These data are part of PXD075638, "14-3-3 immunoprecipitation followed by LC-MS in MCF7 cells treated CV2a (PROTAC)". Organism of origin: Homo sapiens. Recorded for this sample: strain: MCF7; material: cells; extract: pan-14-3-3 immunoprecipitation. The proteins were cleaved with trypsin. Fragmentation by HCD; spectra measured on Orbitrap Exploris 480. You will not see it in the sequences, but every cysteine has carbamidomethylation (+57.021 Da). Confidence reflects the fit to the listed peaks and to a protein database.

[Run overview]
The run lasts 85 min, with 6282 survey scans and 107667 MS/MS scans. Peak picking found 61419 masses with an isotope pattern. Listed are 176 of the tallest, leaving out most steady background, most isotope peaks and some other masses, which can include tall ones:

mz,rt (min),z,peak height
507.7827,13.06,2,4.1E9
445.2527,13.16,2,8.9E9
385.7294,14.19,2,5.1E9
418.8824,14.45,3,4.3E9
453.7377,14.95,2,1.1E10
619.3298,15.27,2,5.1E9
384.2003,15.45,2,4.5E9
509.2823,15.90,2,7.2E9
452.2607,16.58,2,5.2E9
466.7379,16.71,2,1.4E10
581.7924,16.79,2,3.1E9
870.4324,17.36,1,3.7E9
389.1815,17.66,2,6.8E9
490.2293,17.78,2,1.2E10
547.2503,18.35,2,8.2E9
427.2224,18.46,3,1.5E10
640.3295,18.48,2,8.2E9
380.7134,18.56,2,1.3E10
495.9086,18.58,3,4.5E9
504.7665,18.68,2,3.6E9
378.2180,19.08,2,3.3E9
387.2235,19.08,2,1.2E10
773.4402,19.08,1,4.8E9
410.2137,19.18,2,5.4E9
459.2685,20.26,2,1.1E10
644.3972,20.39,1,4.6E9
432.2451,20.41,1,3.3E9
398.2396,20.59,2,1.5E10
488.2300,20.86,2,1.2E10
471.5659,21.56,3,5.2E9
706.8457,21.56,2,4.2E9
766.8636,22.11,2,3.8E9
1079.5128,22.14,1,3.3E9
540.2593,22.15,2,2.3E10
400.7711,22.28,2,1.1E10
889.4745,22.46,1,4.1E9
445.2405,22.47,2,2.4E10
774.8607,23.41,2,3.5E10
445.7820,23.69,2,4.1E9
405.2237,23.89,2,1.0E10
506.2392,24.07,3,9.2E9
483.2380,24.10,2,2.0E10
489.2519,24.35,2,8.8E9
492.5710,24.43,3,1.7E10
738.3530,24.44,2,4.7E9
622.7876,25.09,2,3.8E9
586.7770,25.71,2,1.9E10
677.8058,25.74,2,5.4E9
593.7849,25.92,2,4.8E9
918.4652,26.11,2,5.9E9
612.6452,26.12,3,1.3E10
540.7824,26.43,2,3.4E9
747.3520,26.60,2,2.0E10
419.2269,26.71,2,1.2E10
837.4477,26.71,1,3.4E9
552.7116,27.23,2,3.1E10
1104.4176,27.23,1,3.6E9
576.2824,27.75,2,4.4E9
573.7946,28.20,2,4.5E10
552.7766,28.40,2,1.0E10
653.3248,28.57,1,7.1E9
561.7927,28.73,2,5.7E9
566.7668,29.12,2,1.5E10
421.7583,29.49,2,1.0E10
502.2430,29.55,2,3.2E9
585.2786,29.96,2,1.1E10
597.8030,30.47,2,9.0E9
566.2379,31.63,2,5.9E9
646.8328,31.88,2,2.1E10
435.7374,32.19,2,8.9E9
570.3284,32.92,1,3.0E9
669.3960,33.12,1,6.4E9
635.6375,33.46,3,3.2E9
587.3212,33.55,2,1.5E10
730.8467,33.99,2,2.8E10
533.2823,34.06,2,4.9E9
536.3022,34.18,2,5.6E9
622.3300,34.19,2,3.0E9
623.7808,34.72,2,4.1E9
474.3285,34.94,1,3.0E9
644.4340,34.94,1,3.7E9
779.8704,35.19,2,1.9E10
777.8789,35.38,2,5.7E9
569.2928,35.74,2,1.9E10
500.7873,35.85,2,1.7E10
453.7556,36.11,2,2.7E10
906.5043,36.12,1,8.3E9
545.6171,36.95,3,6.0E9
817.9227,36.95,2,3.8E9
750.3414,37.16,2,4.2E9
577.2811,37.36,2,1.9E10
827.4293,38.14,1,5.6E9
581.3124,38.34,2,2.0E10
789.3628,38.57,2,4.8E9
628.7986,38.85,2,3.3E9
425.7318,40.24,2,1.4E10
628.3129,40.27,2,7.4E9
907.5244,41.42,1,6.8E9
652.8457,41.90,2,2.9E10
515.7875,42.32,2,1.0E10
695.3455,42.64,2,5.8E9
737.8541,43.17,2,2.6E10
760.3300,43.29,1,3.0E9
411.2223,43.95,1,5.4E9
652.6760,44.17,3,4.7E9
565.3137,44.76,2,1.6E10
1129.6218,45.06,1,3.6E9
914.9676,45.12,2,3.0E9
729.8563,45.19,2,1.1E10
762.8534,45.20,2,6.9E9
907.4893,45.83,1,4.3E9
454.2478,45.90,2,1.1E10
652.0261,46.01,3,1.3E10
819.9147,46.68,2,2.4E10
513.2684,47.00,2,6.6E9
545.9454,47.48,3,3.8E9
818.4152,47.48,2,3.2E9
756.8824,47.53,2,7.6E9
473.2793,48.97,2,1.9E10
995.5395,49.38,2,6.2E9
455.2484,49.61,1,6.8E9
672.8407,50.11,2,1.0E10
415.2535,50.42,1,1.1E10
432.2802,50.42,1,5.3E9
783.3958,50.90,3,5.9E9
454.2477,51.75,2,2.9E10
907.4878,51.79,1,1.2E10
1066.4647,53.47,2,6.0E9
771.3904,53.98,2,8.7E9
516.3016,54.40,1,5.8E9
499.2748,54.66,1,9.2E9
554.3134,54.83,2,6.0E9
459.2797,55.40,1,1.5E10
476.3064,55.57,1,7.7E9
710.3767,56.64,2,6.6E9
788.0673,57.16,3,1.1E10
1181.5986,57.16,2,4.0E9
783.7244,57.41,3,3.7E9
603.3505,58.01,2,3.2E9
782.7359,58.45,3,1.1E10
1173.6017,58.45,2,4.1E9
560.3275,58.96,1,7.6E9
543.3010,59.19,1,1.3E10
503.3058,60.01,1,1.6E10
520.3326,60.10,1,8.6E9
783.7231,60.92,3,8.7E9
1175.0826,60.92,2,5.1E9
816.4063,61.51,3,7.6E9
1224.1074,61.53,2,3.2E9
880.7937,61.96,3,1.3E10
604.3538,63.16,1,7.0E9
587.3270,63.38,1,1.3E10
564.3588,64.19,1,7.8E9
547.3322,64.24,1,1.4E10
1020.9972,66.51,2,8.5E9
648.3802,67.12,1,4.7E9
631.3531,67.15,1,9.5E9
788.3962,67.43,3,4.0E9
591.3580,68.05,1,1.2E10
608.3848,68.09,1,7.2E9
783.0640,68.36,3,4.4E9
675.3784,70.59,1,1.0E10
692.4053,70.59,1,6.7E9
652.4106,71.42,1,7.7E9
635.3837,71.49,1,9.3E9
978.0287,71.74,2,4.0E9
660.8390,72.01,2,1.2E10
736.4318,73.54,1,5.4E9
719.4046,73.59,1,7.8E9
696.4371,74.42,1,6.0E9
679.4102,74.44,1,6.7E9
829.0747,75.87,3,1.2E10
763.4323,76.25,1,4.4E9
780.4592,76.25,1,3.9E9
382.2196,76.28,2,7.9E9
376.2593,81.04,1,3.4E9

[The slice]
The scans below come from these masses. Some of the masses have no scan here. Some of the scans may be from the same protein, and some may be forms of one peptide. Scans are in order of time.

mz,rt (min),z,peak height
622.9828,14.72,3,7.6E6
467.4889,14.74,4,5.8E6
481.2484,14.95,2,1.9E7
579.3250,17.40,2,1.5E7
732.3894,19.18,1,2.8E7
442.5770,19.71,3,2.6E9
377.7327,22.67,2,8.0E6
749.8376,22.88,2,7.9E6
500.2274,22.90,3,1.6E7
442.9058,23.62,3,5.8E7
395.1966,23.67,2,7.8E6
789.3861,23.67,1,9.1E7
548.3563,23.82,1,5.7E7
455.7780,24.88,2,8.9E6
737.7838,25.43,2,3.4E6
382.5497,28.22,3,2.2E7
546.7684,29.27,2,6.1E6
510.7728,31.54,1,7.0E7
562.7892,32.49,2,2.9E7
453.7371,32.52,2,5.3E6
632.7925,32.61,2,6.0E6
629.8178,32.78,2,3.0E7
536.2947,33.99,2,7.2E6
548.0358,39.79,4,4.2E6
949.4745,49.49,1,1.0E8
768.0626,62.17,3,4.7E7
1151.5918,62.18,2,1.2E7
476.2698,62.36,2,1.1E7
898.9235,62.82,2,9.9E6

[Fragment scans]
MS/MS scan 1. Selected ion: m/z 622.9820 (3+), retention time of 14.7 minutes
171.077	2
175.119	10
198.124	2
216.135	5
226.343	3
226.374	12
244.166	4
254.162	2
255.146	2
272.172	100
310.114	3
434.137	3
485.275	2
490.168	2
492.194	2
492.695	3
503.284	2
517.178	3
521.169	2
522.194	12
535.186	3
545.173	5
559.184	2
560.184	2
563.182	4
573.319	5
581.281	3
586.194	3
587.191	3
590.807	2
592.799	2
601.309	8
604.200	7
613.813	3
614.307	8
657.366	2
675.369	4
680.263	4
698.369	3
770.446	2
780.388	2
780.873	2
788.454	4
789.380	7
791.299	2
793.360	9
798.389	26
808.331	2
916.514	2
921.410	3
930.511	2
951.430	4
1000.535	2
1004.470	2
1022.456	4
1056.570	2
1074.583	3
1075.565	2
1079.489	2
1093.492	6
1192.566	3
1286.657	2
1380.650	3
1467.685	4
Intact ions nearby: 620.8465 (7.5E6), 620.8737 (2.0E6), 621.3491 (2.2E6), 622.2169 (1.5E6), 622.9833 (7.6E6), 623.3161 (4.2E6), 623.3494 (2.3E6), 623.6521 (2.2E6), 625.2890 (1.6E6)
Fragment assignments:
mz,ion
175.12,y1 +R
272.17,y2 +P
581.28,y5 +HGD
793.36,y7 +PD
951.43,y9 +GT
1079.49,y10 +Q
1192.57,y11 +L
216.14,b2 +KS
503.28,b5 +STV
675.37,b7 +AT
788.45,b8 +L
916.51,b9 +Q
1074.58,b11 +GT
1286.66,b13 +PD
798.39,b16++ +HGD
254.16,y2-H2O
255.15,y2-NH3
198.12,b2-H2O
485.28,b5-H2O
770.45,b8-H2O
1056.57,b11-H2O
789.38,b16-H2O++
310.11,int(DHG)
522.19,int(PDHGD)
Call: KSSTVATLQGTPDHGDPR (prob. 0.99)
Protein: Mitotic interactor and substrate of PLK1 (MISP, Q8IVT2)

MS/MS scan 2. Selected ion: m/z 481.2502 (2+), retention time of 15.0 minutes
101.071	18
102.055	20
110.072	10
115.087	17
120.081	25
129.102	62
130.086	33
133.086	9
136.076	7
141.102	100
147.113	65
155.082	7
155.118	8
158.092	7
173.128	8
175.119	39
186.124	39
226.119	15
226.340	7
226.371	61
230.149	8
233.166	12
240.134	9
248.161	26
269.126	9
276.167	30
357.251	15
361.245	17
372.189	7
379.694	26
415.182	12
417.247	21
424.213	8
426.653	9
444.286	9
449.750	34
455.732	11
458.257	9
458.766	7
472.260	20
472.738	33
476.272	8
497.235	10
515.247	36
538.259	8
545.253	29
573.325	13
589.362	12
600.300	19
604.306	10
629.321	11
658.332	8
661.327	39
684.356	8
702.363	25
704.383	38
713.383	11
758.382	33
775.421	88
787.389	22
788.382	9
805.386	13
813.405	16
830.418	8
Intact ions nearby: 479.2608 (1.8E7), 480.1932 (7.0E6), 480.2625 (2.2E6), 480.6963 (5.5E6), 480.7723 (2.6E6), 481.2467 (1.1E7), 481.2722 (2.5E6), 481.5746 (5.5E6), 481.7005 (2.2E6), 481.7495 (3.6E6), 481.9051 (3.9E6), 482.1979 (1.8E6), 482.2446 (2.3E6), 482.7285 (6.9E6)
Fragment assignments:
mz,ion
175.12,y1 +R
417.25,y3 +LE
805.39,y6 +LCD
545.25,b4
658.33,b5 +L
787.39,b6 +E
158.09,y1-NH3
515.25,y4-NH3
472.74,prec-NH3++
102.06,immonium E
Call: RLCDLER (prob. 0.50)
Protein: Mitotic interactor and substrate of PLK1 (MISP, Q8IVT2), if the peptide is right

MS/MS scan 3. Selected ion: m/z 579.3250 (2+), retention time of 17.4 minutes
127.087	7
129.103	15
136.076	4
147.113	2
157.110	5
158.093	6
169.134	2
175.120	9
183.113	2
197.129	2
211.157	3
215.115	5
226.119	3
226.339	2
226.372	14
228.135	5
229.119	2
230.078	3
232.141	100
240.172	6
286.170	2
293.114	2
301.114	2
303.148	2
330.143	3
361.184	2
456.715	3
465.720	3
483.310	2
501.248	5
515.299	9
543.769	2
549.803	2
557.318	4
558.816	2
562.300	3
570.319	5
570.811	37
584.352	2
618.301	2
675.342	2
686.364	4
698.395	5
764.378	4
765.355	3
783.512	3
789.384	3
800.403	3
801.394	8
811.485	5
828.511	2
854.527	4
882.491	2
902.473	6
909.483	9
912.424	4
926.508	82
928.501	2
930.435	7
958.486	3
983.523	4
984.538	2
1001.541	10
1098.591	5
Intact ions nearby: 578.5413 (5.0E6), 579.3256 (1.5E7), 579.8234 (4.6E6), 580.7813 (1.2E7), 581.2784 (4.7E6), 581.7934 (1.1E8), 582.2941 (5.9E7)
Fragment assignments:
mz,ion
175.12,y1 +R
232.14,y2 +G
675.34,y6
789.38,y7 +N
902.47,y8 +L
1001.54,y9 +V
483.31,b4
584.35,b5 +T
698.40,b6 +N
811.49,b7 +I
926.51,b8 +D
983.52,b9 +G
157.11,y1-H2O
158.09,y1-NH3
215.12,y2-NH3
330.14,y3-NH3
909.48,b8-NH3
570.32,prec-H2O++
570.81,prec-NH3++
228.14,int(LN)
229.12,int(ID)
Call: RVLNTNIDGR (prob. 0.99)
Protein: Small ribosomal subunit protein uS13 (RPS18, P62269)

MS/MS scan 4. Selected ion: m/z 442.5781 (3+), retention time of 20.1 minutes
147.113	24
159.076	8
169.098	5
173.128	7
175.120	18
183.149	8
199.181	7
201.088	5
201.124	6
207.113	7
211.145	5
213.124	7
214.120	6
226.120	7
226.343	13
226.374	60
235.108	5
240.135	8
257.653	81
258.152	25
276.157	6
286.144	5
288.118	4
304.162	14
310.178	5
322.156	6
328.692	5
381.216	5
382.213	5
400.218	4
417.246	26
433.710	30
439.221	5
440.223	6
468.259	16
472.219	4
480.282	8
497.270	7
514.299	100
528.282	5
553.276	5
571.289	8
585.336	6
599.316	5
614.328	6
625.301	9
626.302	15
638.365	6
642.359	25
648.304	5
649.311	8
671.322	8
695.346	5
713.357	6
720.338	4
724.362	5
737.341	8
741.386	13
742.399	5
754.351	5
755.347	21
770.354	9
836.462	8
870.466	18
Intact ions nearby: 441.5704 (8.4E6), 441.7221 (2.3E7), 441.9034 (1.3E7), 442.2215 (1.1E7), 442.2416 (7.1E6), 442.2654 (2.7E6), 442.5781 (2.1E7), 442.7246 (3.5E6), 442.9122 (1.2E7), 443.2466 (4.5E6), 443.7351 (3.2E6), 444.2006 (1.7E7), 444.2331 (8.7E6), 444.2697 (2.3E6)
Fragment assignments:
mz,ion
175.12,y1 +R
304.16,y2 +E
417.25,y3 +L
514.30,y4 +P
257.65,y4++
585.34,y5 +A
642.36,y6 +G
201.12,b2 +LS
400.22,y3-NH3
497.27,y4-NH3
468.26,b5-NH3
173.13,a2
159.08,int(SA)
169.10,int(AP)
183.15,int(PL-CO)
211.15,int(PL)
226.12,int(GAP)
Call: LSARGAQGAPLER (prob. 0.45) / LSARGAQGALPER (prob. 0.30)
The order of two neighbouring residues is in doubt.

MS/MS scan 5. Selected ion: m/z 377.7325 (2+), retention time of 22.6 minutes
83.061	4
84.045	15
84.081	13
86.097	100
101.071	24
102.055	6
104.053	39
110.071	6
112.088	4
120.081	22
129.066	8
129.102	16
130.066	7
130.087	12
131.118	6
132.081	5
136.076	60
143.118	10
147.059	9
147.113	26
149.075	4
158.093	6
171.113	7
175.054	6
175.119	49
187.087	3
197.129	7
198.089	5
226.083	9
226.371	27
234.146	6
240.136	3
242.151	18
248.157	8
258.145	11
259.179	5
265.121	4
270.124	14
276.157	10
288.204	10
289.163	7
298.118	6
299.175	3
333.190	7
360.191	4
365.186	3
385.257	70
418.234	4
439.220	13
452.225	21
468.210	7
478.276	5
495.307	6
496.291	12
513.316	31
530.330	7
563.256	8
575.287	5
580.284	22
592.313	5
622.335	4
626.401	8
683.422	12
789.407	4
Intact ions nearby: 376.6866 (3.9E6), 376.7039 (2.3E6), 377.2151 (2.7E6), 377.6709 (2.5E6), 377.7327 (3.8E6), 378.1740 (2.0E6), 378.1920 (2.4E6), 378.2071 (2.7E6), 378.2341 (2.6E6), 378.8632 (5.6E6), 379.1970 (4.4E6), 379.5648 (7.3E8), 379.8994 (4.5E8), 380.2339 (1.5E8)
Fragment assignments:
mz,ion
175.12,y1 +R
288.20,y2 +L
385.26,y3 +P
513.32,y4 +Q
626.40,y5 +L
683.42,y6 +G
129.07,b2 +AG
242.15,b3 +L
158.09,y1-NH3
495.31,y4-H2O
496.29,y4-NH3
101.07,a2
299.18,int(GLQ)
84.05,immonium Q-NH3
86.10,immonium L/I
112.09,immonium R-NH3
Call: AGLQPLR (prob. 0.99)
Protein: Protein FAM117A (FAM117A, Q9C073)

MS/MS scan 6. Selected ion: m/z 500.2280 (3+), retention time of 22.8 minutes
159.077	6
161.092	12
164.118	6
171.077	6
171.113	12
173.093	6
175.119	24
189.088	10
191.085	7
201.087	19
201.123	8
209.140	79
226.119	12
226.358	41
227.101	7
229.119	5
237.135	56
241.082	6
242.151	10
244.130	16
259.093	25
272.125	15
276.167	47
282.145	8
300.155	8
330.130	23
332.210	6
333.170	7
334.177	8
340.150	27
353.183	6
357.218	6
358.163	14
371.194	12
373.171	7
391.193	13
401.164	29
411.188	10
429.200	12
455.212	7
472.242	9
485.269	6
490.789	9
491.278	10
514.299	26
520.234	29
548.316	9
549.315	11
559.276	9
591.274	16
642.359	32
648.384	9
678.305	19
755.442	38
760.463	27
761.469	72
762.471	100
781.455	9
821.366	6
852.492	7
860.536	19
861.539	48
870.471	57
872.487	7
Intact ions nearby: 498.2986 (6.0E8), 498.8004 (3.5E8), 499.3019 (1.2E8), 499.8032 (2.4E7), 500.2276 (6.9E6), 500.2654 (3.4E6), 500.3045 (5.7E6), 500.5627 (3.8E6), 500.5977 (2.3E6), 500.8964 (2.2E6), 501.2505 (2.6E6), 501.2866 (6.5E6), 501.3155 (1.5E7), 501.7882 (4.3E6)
Fragment assignments:
mz,ion
175.12,y1 +R
276.17,y2 +T
391.19,y3 +D
520.23,y4 +E
591.27,y5 +A
678.31,y6 +S
173.09,b3++ +TDK
559.28,b5 +VD
821.37,b7 +FD
411.19,b7++
189.09,a2
Call: TDKVDFDSAEDTR (prob. 0.99)
Protein: DENN domain-containing protein 4C (DENND4C, Q5VZ89)

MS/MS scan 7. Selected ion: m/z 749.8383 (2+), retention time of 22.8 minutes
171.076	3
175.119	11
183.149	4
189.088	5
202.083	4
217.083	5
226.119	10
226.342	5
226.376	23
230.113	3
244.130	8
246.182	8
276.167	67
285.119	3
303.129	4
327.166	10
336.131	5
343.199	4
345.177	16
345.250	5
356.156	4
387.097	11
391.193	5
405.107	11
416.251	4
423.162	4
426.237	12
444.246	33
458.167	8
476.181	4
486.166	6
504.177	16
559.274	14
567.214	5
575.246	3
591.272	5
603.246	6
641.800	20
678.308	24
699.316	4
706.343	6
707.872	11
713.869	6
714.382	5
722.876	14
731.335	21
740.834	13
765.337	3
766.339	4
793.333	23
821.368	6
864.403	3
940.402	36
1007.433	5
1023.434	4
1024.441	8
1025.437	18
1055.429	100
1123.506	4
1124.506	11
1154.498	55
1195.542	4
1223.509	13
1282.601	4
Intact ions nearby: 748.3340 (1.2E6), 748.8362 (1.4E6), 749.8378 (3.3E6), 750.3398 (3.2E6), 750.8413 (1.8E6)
The same neutral mass as scan 6, in a different charge state and at about the same time. The peaks in common include scan 6's b5, b7, y1, y2, y3, y5 and y6.
Fragment assignments:
mz,ion
175.12,y1 +R
276.17,y2 +T
391.19,y3 +D
591.27,y5 +AE
678.31,y6 +S
793.33,y7 +D
940.40,y8 +F
1055.43,y9 +D
1154.50,y10 +V
1282.60,y11 +K
641.80,y11++
699.32,y12++ +D
217.08,b2 +TD
345.18,b3 +K
444.25,b4 +V
559.27,b5 +D
706.34,b6 +F
821.37,b7 +D
1223.51,b11
327.17,b3-H2O
426.24,b4-H2O
189.09,a2
416.25,a4
740.83,prec-H2O++
244.13,int(DK)
343.20,int(DKV)
Call: TDKVDFDSAEDTR (prob. 0.99)
Protein: DENN domain-containing protein 4C (DENND4C, Q5VZ89)

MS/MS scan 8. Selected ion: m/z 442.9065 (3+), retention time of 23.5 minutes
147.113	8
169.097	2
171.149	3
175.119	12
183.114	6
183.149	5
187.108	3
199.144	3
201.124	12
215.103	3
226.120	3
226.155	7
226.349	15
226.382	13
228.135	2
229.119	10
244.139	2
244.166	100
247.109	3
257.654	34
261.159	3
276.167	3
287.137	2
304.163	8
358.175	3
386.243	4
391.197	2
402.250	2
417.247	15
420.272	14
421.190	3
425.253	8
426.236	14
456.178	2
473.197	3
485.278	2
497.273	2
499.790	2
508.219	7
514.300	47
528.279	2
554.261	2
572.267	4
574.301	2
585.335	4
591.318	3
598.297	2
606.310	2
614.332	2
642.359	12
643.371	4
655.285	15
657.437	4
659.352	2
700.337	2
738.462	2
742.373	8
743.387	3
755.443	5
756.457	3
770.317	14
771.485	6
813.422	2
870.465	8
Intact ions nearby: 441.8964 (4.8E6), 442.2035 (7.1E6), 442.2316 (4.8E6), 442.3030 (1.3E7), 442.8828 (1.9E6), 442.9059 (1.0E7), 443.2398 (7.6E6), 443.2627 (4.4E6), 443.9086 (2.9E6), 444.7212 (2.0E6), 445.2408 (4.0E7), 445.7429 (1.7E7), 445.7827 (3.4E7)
Fragment assignments:
mz,ion
175.12,y1 +R
304.16,y2 +E
514.30,y4 +LP
257.65,y4++
585.34,y5 +A
642.36,y6 +G
528.28,y10++
201.12,b2 +LS
485.28,b5 +ARG
813.42,b9
287.14,y2-NH3
497.27,y4-NH3
183.11,b2-H2O
244.17,a3
Call: LSARGAQ[+0.9840]GALPER (prob. 0.65) / LSARGAQ[+0.9840]GAPLER (prob. 0.25)
The order of two neighbouring residues is in doubt.
Protein: Death-inducer obliterator 1 (DIDO1, Q9BTC0), if the peptide is right

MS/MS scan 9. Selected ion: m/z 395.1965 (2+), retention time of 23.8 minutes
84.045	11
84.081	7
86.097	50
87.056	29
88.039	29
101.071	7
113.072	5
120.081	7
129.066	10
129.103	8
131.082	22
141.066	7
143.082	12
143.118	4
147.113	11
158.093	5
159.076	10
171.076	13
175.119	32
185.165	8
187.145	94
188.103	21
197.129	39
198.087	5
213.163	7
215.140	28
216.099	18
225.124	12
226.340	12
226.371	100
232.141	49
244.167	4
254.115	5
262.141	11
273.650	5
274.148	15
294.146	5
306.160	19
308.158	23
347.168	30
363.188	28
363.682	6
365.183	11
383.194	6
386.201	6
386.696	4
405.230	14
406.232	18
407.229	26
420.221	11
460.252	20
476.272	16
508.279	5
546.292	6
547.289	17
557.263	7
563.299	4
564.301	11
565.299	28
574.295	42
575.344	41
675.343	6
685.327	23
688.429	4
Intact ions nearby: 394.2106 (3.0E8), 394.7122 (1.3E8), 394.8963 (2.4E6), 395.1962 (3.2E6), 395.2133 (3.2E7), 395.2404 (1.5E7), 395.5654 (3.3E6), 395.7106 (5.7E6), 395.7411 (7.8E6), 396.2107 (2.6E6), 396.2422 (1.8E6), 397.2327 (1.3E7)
Relative to scan 3, the neutral mass is about 368.26 Da lighter. Shared peaks include scan 3's y1, y2 and y6. Shifted by that mass: scan 3's b5 to 216.10 (b2 here).
Fragment assignments:
mz,ion
175.12,y1 +R
232.14,y2 +G
347.17,y3 +D
460.25,y4 +I
574.30,y5 +N
675.34,y6 +T
216.10,b2 +NT
158.09,y1-NH3
557.26,y5-NH3
198.09,b2-H2O
87.06,a1
188.10,a2
86.10,immonium L/I
88.04,immonium D
Call: NTNIDGR (prob. 0.99)
Protein: Small ribosomal subunit protein uS13 (RPS18, P62269)

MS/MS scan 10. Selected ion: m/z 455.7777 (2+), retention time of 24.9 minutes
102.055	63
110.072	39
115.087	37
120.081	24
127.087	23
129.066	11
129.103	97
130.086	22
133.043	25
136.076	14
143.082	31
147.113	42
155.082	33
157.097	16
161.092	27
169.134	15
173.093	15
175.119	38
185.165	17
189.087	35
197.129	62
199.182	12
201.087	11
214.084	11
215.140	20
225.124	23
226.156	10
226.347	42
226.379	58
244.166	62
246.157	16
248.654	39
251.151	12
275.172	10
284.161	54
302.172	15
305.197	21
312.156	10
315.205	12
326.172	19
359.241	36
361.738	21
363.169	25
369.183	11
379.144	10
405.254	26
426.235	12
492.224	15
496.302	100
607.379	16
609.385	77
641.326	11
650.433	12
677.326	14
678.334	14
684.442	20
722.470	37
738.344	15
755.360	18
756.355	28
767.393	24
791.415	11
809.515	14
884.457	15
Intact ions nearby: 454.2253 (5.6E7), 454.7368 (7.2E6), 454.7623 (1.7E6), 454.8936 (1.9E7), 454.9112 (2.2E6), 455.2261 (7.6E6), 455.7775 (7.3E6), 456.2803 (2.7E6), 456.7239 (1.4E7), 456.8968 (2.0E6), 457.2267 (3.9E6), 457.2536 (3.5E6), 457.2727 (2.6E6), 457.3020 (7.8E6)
Fragment assignments:
mz,ion
175.12,y1 +R
246.16,y2 +A
359.24,y3 +I
496.30,y4 +H
248.65,y4++
609.39,y5 +L
305.20,y5++
722.47,y6 +L
361.74,y6++
405.25,y7++ +S
189.09,b2 +TS
302.17,b3 +L
284.16,b3-H2O
161.09,a2
110.07,immonium H
Call: TSLLHIAR (prob. 0.99)
Protein: DENN domain-containing protein 4C (DENND4C, Q5VZ89)

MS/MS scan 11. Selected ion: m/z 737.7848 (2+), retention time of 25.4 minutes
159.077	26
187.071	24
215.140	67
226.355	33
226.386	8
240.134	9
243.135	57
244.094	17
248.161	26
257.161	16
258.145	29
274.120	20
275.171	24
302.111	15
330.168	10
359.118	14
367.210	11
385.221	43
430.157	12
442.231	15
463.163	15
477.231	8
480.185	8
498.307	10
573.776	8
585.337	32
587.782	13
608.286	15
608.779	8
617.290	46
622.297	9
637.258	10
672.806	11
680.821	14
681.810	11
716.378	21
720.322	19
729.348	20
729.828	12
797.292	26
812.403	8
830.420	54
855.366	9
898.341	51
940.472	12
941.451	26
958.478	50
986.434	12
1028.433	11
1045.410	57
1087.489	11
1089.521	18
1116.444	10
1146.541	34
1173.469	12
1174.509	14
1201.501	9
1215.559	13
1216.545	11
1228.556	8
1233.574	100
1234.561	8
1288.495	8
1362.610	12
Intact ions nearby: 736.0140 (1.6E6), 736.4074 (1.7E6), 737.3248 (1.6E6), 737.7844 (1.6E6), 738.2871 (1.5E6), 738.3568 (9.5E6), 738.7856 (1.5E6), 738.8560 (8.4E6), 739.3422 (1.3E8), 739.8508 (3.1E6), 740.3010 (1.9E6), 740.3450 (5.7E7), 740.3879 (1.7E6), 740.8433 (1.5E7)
Fragment assignments:
mz,ion
477.23,y4
637.26,y5 +C
797.29,y6 +C
898.34,y7 +T
1045.41,y8 +F
1116.44,y9 +A
1173.47,y10 +G
1288.50,y11 +D
187.07,b2 +DA
359.12,b4 +DG
430.16,b5 +A
159.08,a2
Call: DADGAFTCCTNDK (prob. 0.99)
Protein: Protein FAM117A (FAM117A, Q9C073)
Likely interfering peptide: LESGMQNMSIHTK [z=2] - b2 243.14, y2 248.16, b3 330.17, y3 385.22, y4 498.31, y5 585.34, y6 716.38, y7 830.42, y8 958.48, y9 1089.52, y10 1146.54, y11 1233.57, y12 1362.61

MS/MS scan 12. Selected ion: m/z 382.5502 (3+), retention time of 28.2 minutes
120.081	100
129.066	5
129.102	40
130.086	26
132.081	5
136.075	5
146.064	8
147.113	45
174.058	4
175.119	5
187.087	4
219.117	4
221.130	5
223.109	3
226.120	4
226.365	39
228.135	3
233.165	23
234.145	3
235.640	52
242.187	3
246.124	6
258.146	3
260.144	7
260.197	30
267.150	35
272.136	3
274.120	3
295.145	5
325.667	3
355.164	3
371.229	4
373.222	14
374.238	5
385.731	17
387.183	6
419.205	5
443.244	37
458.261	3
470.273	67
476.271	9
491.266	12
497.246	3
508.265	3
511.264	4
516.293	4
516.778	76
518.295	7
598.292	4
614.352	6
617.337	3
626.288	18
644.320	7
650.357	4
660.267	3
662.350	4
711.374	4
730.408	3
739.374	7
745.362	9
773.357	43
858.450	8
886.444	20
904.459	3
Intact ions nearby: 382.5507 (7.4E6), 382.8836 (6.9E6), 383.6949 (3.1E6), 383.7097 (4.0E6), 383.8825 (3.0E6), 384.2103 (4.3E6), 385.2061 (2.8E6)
Fragment assignments:
mz,ion
147.11,y1 +K
260.20,y2 +L
614.35,y5 +PQE
385.73,y6++ +R
443.24,y7++ +D
516.78,y8++ +F
886.44,b7
129.10,y1-H2O
130.09,y1-NH3
242.19,y2-H2O
371.23,y3-H2O
508.27,y8-NH3++
491.27,b8-H2O++
233.17,a2
858.45,a7
226.12,int(PQ)
272.14,int(DR)
355.16,int(PQE)
419.21,int(FDR)
497.25,int(DRPQ)
511.26,int(RPQE)
120.08,immonium F
Call: LFDRPQELK (prob. 0.99)
Protein: DENN domain-containing protein 4C (DENND4C, Q5VZ89)

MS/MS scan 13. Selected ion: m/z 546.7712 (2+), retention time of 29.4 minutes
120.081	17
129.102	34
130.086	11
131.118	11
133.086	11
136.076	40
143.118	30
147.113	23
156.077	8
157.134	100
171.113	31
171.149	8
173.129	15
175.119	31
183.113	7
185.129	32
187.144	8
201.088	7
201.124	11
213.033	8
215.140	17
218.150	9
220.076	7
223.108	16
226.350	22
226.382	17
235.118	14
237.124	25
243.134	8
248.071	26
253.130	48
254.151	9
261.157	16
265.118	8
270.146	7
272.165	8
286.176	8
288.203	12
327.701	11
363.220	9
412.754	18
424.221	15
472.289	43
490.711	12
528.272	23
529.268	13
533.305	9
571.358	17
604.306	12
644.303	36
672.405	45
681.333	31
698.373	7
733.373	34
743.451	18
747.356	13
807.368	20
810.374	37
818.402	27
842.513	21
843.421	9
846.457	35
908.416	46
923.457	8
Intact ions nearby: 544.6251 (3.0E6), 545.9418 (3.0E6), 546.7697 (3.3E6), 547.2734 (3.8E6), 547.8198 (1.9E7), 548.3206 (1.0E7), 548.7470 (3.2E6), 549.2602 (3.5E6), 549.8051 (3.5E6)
Fragment assignments:
mz,ion
147.11,y1 +K
261.16,y2 +N
424.22,y3 +Y
644.30,y5 +GY
807.37,y6 +Y
908.42,y7 +T
185.13,b2 +AI
286.18,b3 +T
129.10,y1-H2O
130.09,y1-NH3
157.13,a2
136.08,immonium Y
Call: AITYGYYNK (prob. 0.99)
Protein: DENN domain-containing protein 4C (DENND4C, Q5VZ89) (or a close relative)

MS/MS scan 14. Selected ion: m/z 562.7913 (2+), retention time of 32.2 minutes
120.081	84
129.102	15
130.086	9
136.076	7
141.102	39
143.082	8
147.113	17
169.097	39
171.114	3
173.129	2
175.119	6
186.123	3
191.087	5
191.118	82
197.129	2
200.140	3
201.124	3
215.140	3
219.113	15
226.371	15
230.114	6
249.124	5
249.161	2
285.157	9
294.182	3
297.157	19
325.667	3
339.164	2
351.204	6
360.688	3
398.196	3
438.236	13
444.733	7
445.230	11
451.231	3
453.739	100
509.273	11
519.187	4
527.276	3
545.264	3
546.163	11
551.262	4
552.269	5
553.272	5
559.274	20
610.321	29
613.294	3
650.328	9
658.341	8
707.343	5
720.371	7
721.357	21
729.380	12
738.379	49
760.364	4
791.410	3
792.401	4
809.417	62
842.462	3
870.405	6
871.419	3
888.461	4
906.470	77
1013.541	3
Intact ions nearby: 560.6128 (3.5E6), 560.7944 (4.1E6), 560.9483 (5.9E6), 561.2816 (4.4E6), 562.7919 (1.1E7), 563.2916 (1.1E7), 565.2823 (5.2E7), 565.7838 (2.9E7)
Fragment assignments:
mz,ion
147.11,y1 +K
294.18,y2 +F
351.20,y3 +G
438.24,y4 +S
509.27,y5 +A
610.32,y6 +T
738.38,y7 +Q
809.42,y8 +A
906.47,y9 +P
453.74,y9++
527.28,y10++ +F
219.11,b2 +AF
129.10,y1-H2O
130.09,y1-NH3
720.37,y7-H2O
721.36,y7-NH3
360.69,y7-H2O++
791.41,y8-H2O
888.46,y9-H2O
444.73,y9-H2O++
445.23,y9-NH3++
191.12,a2
141.10,int(PA-CO)
169.10,int(PA)
230.11,int(QT)
297.16,int(PAQ)
120.08,immonium F
Call: AFPAQTASGFK (prob. 0.99)
Protein: BAR/IMD domain-containing adapter protein 2 (BAIAP2, Q9UQB8)

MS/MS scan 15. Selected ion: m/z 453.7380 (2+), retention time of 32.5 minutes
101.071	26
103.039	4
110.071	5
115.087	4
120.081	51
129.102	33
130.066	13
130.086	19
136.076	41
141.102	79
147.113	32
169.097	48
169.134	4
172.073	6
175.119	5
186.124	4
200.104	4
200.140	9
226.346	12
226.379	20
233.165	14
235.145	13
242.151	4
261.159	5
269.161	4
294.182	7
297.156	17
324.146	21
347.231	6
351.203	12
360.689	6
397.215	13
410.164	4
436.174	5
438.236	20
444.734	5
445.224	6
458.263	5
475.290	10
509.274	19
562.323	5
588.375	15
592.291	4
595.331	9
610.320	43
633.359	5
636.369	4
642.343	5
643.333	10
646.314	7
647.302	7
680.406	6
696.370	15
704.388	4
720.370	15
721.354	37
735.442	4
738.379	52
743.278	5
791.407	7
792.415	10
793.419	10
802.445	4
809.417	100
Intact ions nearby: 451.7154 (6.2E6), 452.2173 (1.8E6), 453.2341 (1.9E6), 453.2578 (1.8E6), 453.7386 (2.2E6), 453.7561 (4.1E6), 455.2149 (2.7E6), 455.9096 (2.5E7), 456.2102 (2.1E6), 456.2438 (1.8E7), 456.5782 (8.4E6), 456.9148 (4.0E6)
Compared with scan 14, this peptide measures about 218.11 Da lighter. Recurring here: scan 14's y1, y2, y3, y4, y5, y6, y7 and y8.
Fragment assignments:
mz,ion
147.11,y1 +K
294.18,y2 +F
351.20,y3 +G
438.24,y4 +S
509.27,y5 +A
610.32,y6 +T
738.38,y7 +Q
809.42,y8 +A
169.10,b2 +PA
297.16,b3 +Q
129.10,y1-H2O
130.09,y1-NH3
720.37,y7-H2O
721.35,y7-NH3
360.69,y7-H2O++
791.41,y8-H2O
141.10,a2
269.16,a3
444.73,prec-H2O++
445.22,prec-NH3++
200.10,int(AQ)
101.07,immonium Q
120.08,immonium F
Call: PAQTASGFK (prob. 0.99)
Protein: BAR/IMD domain-containing adapter protein 2 (BAIAP2, Q9UQB8)

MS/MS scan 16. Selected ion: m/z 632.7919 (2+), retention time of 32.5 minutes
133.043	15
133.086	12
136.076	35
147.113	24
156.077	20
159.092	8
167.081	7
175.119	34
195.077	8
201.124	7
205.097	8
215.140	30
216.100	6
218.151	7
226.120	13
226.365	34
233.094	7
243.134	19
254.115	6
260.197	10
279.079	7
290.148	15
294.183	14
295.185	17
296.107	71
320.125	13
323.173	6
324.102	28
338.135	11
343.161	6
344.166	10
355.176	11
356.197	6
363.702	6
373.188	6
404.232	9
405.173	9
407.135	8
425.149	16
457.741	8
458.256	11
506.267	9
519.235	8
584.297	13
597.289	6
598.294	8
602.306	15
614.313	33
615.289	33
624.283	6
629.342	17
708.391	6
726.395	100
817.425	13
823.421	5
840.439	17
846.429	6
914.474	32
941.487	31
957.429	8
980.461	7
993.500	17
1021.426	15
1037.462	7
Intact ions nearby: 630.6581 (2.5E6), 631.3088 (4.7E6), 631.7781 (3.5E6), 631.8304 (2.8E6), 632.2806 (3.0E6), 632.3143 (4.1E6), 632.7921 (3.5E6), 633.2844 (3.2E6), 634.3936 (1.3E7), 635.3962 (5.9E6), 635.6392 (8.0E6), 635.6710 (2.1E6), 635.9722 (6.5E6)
Fragment assignments:
mz,ion
147.11,y1 +K
218.15,y2 +A
404.23,y3 +W
629.34,y5 +PQ
726.40,y6 +P
363.70,y6++
840.44,y7 +N
941.49,y8 +T
324.10,b2 +CY
425.15,b3 +T
201.12,y2-NH3
407.14,b3-H2O
133.04,a1
296.11,a2
624.28,prec-NH3++
216.10,int(TN)
226.12,int(PQ)
323.17,int(PPQ)
136.08,immonium Y
159.09,immonium W
Call: CYTNPPQWAK (prob. 0.99)
Protein: DENN domain-containing protein 4C (DENND4C, Q5VZ89)

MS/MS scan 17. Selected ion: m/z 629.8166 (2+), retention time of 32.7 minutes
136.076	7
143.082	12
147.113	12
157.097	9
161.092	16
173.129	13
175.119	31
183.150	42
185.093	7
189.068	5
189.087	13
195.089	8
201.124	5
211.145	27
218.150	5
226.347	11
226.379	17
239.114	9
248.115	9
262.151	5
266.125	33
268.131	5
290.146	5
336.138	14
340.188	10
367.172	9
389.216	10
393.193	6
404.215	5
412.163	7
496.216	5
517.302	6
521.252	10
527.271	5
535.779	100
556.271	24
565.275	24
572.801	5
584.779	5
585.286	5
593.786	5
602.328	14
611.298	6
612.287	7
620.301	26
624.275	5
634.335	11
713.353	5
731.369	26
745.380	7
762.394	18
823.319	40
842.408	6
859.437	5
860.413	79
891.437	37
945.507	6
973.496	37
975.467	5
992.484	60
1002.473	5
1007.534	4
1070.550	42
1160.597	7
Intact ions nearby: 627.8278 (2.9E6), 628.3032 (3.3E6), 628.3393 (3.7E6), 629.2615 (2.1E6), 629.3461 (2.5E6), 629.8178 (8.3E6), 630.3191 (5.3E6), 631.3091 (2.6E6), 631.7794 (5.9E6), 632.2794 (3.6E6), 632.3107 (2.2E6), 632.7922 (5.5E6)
Fragment assignments:
mz,ion
175.12,y1 +R
290.15,y2 +D
389.22,y3 +V
602.33,y5 +NV
731.37,y6 +E
860.41,y7 +E
973.50,y8 +L
1070.55,y9 +P
535.78,y9++
189.09,b2 +ST
713.35,y6-H2O
842.41,y7-H2O
268.13,b3-H2O
161.09,a2
340.19,int(PLE)
Call: STPLEENVVDR (prob. 0.99)
Protein: Mitotic interactor and substrate of PLK1 (MISP, Q8IVT2)

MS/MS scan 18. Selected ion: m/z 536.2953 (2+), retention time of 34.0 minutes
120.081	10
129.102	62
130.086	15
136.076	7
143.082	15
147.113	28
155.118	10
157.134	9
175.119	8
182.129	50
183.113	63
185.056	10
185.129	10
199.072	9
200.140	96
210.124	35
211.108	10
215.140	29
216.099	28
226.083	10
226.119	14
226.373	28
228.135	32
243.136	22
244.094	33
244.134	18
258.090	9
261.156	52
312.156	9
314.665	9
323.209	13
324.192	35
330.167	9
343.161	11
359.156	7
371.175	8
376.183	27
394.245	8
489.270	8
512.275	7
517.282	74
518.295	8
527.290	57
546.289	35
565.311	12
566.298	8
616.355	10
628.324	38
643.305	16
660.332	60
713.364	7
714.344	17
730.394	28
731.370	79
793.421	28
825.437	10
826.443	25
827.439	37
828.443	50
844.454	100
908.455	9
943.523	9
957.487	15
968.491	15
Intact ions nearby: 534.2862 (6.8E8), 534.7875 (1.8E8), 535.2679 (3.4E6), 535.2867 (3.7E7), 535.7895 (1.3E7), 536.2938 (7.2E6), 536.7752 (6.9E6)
Fragment assignments:
mz,ion
147.11,y1 +K
261.16,y2 +N
376.18,y3 +D
489.27,y4 +L
546.29,y5 +G
660.33,y6 +N
731.37,y7 +A
844.45,y8 +L
943.52,y9 +V
228.14,b2 +QV
129.10,y1-H2O
130.09,y1-NH3
359.16,y3-NH3
643.31,y6-NH3
713.36,y7-H2O
714.34,y7-NH3
826.44,y8-H2O
210.12,b2-H2O
211.11,b2-NH3
323.21,b3-H2O
324.19,b3-NH3
394.25,b4-H2O
565.31,b6-H2O
566.30,b6-NH3
793.42,b8-H2O
908.46,b9-NH3
200.14,a2
527.29,prec-H2O++
157.13,int(LA-CO)
185.13,int(LA)
343.16,int(LDN)
Call: QVLANGLDNK (prob. 0.99)
Protein: Small ribosomal subunit protein uS13 (RPS18, P62269)

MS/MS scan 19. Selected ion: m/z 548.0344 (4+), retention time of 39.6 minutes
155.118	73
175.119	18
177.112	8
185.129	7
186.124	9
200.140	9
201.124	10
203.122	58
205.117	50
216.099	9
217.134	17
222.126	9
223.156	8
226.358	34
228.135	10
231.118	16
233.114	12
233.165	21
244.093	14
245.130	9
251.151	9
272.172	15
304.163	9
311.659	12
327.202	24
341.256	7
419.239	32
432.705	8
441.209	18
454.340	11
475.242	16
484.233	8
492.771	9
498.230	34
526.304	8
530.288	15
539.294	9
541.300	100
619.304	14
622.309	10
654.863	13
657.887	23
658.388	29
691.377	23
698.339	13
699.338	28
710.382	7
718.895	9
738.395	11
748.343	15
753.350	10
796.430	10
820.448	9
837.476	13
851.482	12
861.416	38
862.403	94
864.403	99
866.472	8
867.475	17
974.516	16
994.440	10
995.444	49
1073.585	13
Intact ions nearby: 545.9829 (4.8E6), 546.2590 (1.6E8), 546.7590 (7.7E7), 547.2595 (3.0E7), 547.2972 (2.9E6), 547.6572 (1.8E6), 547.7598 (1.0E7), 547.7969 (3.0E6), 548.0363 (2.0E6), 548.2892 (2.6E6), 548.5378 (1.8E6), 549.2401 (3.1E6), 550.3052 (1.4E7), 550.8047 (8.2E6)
Fragment assignments:
mz,ion
175.12,y1 +R
272.17,y2 +P
837.48,y7
419.24,y7++
492.77,y8++ +F
541.30,y9++ +P
654.86,y11++ +NI
718.90,y12++ +Q
251.15,b2 +HI
475.24,b4 +SH
622.31,b5 +F
311.66,b5++
753.35,b6 +M
441.21,b7++ +Q
995.44,b8 +N
498.23,b8++
820.45,y7-NH3
710.38,y12-NH3++
223.16,a2
Call: HISHFMQNIPFPSPQRPR (prob. 0.99)
Protein: DENN domain-containing protein 4C (DENND4C, Q5VZ89)

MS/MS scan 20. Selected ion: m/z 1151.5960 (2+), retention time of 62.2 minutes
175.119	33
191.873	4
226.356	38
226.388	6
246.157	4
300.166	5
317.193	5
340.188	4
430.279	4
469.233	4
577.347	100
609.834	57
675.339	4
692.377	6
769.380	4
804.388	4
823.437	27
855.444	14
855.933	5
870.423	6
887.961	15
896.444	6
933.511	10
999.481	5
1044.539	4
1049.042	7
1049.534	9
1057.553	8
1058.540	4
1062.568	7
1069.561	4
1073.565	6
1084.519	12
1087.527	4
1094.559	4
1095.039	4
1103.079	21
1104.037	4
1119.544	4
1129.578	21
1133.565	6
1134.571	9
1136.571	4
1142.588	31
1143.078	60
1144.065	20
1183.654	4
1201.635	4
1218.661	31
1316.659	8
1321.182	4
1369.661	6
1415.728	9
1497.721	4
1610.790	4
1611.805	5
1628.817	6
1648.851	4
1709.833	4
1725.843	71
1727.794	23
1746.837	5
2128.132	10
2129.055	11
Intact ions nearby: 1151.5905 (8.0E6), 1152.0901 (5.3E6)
Fragment assignments:
mz,ion
175.12,y1 +R
246.16,y2 +A
317.19,y3 +A
430.28,y4 +L
577.35,y5 +F
692.38,y6 +D
933.51,y8 +QI
1062.57,y9 +E
1218.66,y10 +R
609.83,y10++
823.44,y14++
887.96,y15++ +E
1057.55,y18++ +PLE
870.42,b8
1084.52,b10 +VD
1369.66,b12 +RE
1497.72,b13 +Q
1725.84,b15 +ID
300.17,y3-NH3
1201.64,y10-NH3
1316.66,y11-NH3
1415.73,y12-NH3
1049.04,y18-NH3++
1142.59,prec-H2O++
1143.08,prec-NH3++
340.19,int(PLE)
469.23,int(PLEE)
Call: STPLEENVVDREQIDFLAAR (prob. 0.90)
Protein: Mitotic interactor and substrate of PLK1 (MISP, Q8IVT2)

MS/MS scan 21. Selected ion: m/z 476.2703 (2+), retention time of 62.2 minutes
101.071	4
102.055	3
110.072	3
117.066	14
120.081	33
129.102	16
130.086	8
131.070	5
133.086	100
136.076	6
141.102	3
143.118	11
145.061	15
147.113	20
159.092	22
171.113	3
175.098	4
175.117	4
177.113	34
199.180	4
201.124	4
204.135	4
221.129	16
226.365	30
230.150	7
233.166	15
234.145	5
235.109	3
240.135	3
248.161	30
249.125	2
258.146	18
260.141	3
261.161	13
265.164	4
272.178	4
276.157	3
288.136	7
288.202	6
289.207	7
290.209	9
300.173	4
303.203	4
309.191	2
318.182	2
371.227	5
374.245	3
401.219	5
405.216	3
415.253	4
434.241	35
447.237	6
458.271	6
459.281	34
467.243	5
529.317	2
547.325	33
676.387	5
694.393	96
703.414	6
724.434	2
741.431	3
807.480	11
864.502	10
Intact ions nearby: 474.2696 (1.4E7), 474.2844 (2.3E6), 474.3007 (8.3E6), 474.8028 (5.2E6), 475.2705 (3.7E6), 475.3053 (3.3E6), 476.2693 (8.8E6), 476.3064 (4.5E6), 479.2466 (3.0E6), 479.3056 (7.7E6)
Fragment assignments:
mz,ion
147.11,y1 +K
248.16,y2 +T
434.24,y3 +W
547.33,y4 +L
694.39,y5 +F
807.48,y6 +I
864.50,y7 +G
145.06,b2 +SG
258.15,b3 +I
405.22,b4 +F
129.10,y1-H2O
130.09,y1-NH3
529.32,y4-H2O
265.16,y4-H2O++
676.39,y5-H2O
240.14,b3-H2O
117.07,a2
230.15,a3
143.12,int(GI-CO)
171.11,int(GI)
233.17,int(IF-CO)
260.14,int(WT-CO)
261.16,int(IF)
272.18,int(LW-CO)
288.14,int(WT)
300.17,int(LW)
318.18,int(GIF)
374.25,int(IFL)
401.22,int(LWT)
447.24,int(FLW)
120.08,immonium F
159.09,immonium W
Call: SGIFLWTK (prob. 0.99)
Protein: DENN domain-containing protein 4C (DENND4C, Q5VZ89)

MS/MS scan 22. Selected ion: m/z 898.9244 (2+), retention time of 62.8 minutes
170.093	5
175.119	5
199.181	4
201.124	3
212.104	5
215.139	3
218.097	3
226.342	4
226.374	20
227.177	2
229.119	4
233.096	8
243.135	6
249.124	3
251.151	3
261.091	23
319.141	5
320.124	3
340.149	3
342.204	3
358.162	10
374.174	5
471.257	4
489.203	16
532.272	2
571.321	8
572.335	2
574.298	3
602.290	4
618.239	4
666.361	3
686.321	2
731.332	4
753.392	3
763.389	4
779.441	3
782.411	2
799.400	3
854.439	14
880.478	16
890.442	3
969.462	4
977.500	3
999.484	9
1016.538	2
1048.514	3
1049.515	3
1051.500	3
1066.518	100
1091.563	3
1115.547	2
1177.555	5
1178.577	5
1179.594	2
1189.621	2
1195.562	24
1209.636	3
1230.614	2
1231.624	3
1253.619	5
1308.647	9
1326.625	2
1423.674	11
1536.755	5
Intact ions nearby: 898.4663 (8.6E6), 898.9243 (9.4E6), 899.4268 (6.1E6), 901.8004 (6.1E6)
Fragment assignments:
mz,ion
175.12,y1 +R
666.36,y6
753.39,y7 +S
854.44,y8 +T
969.46,y9 +D
1066.52,y10 +P
1195.56,y11 +E
1308.65,y12 +L
1423.67,y13 +D
1536.76,y14 +L
261.09,b2 +ME
374.17,b3 +L
489.20,b4 +D
602.29,b5 +L
731.33,b6 +E
1048.51,y10-H2O
1177.56,y11-H2O
233.10,a2
201.12,int(LD-CO)
215.14,int(TL)
229.12,int(LD)
243.14,int(EL)
340.15,int(ELD-H2O)
342.20,int(LDL)
358.16,int(ELD)
1049.52,y10-H2O iso1
Call: MELDLEPDTSYGGTLR (prob. 0.99)
Protein: PABIR family member 2 (PABIR2, Q7Z309)

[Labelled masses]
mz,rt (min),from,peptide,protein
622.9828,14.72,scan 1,KSSTVATLQGTPDHGDPR,MISP
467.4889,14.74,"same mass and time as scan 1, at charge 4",KSSTVATLQGTPDHGDPR,MISP
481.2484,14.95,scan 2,RLCDLER (uncertain),"MISP, if the peptide is right"
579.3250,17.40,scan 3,RVLNTNIDGR,RPS18
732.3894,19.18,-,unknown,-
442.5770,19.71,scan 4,LSARGAQGAPLER (only a guess),-
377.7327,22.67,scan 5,AGLQPLR,FAM117A
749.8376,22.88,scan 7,TDKVDFDSAEDTR,DENND4C
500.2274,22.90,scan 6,TDKVDFDSAEDTR,DENND4C
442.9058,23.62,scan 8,LSARGAQ[+0.9840]GALPER (uncertain),"DIDO1, if the peptide is right"
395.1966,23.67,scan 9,NTNIDGR,RPS18
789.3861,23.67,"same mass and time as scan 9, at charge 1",NTNIDGR,RPS18
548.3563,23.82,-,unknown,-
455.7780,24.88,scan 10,TSLLHIAR,DENND4C
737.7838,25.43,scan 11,DADGAFTCCTNDK,FAM117A
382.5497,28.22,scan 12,LFDRPQELK,DENND4C
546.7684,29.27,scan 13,AITYGYYNK,DENND4C (or a close relative)
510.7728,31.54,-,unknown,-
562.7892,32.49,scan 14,AFPAQTASGFK,BAIAP2
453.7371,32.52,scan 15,PAQTASGFK,BAIAP2
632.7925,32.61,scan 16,CYTNPPQWAK,DENND4C
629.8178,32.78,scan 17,STPLEENVVDR,MISP
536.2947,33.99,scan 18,QVLANGLDNK,RPS18
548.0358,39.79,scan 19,HISHFMQNIPFPSPQRPR,DENND4C
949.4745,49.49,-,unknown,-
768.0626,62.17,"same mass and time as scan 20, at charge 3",STPLEENVVDREQIDFLAAR,MISP
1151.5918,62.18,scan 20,STPLEENVVDREQIDFLAAR,MISP
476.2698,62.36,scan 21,SGIFLWTK,DENND4C
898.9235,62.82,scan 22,MELDLEPDTSYGGTLR,PABIR2

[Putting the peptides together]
- Scans 1, 17 and 20: 3 peptides of Mitotic interactor and substrate of PLK1 (MISP, Q8IVT2). These scans cover residues 154-171 and 178-197 of its 679 residues. Scan 2 may belong here too.
- Scans 3, 9 and 18: 3 peptides of Small ribosomal subunit protein uS13 (RPS18, P62269). These scans cover residues 14-23 and 97-106 of its 152 residues.
- Scans 5 and 11: 2 peptides of Protein FAM117A (FAM117A, Q9C073). These scans cover residues 39-45 and 107-119 of its 453 residues.
- Scans 6, 7, 10, 12, 13, 16, 19 and 21: 7 peptides of DENN domain-containing protein 4C (DENND4C, Q5VZ89). These scans cover residues 348-365, 661-673, 718-726, 763-772, 855-863, 876-883 and 1089-1096 of its 1909 residues. 1 of the peptides could also come from a close relative.
- Scans 14 and 15: 2 peptides of BAR/IMD domain-containing adapter protein 2 (BAIAP2, Q9UQB8). These scans cover residues 477-487 of its 552 residues.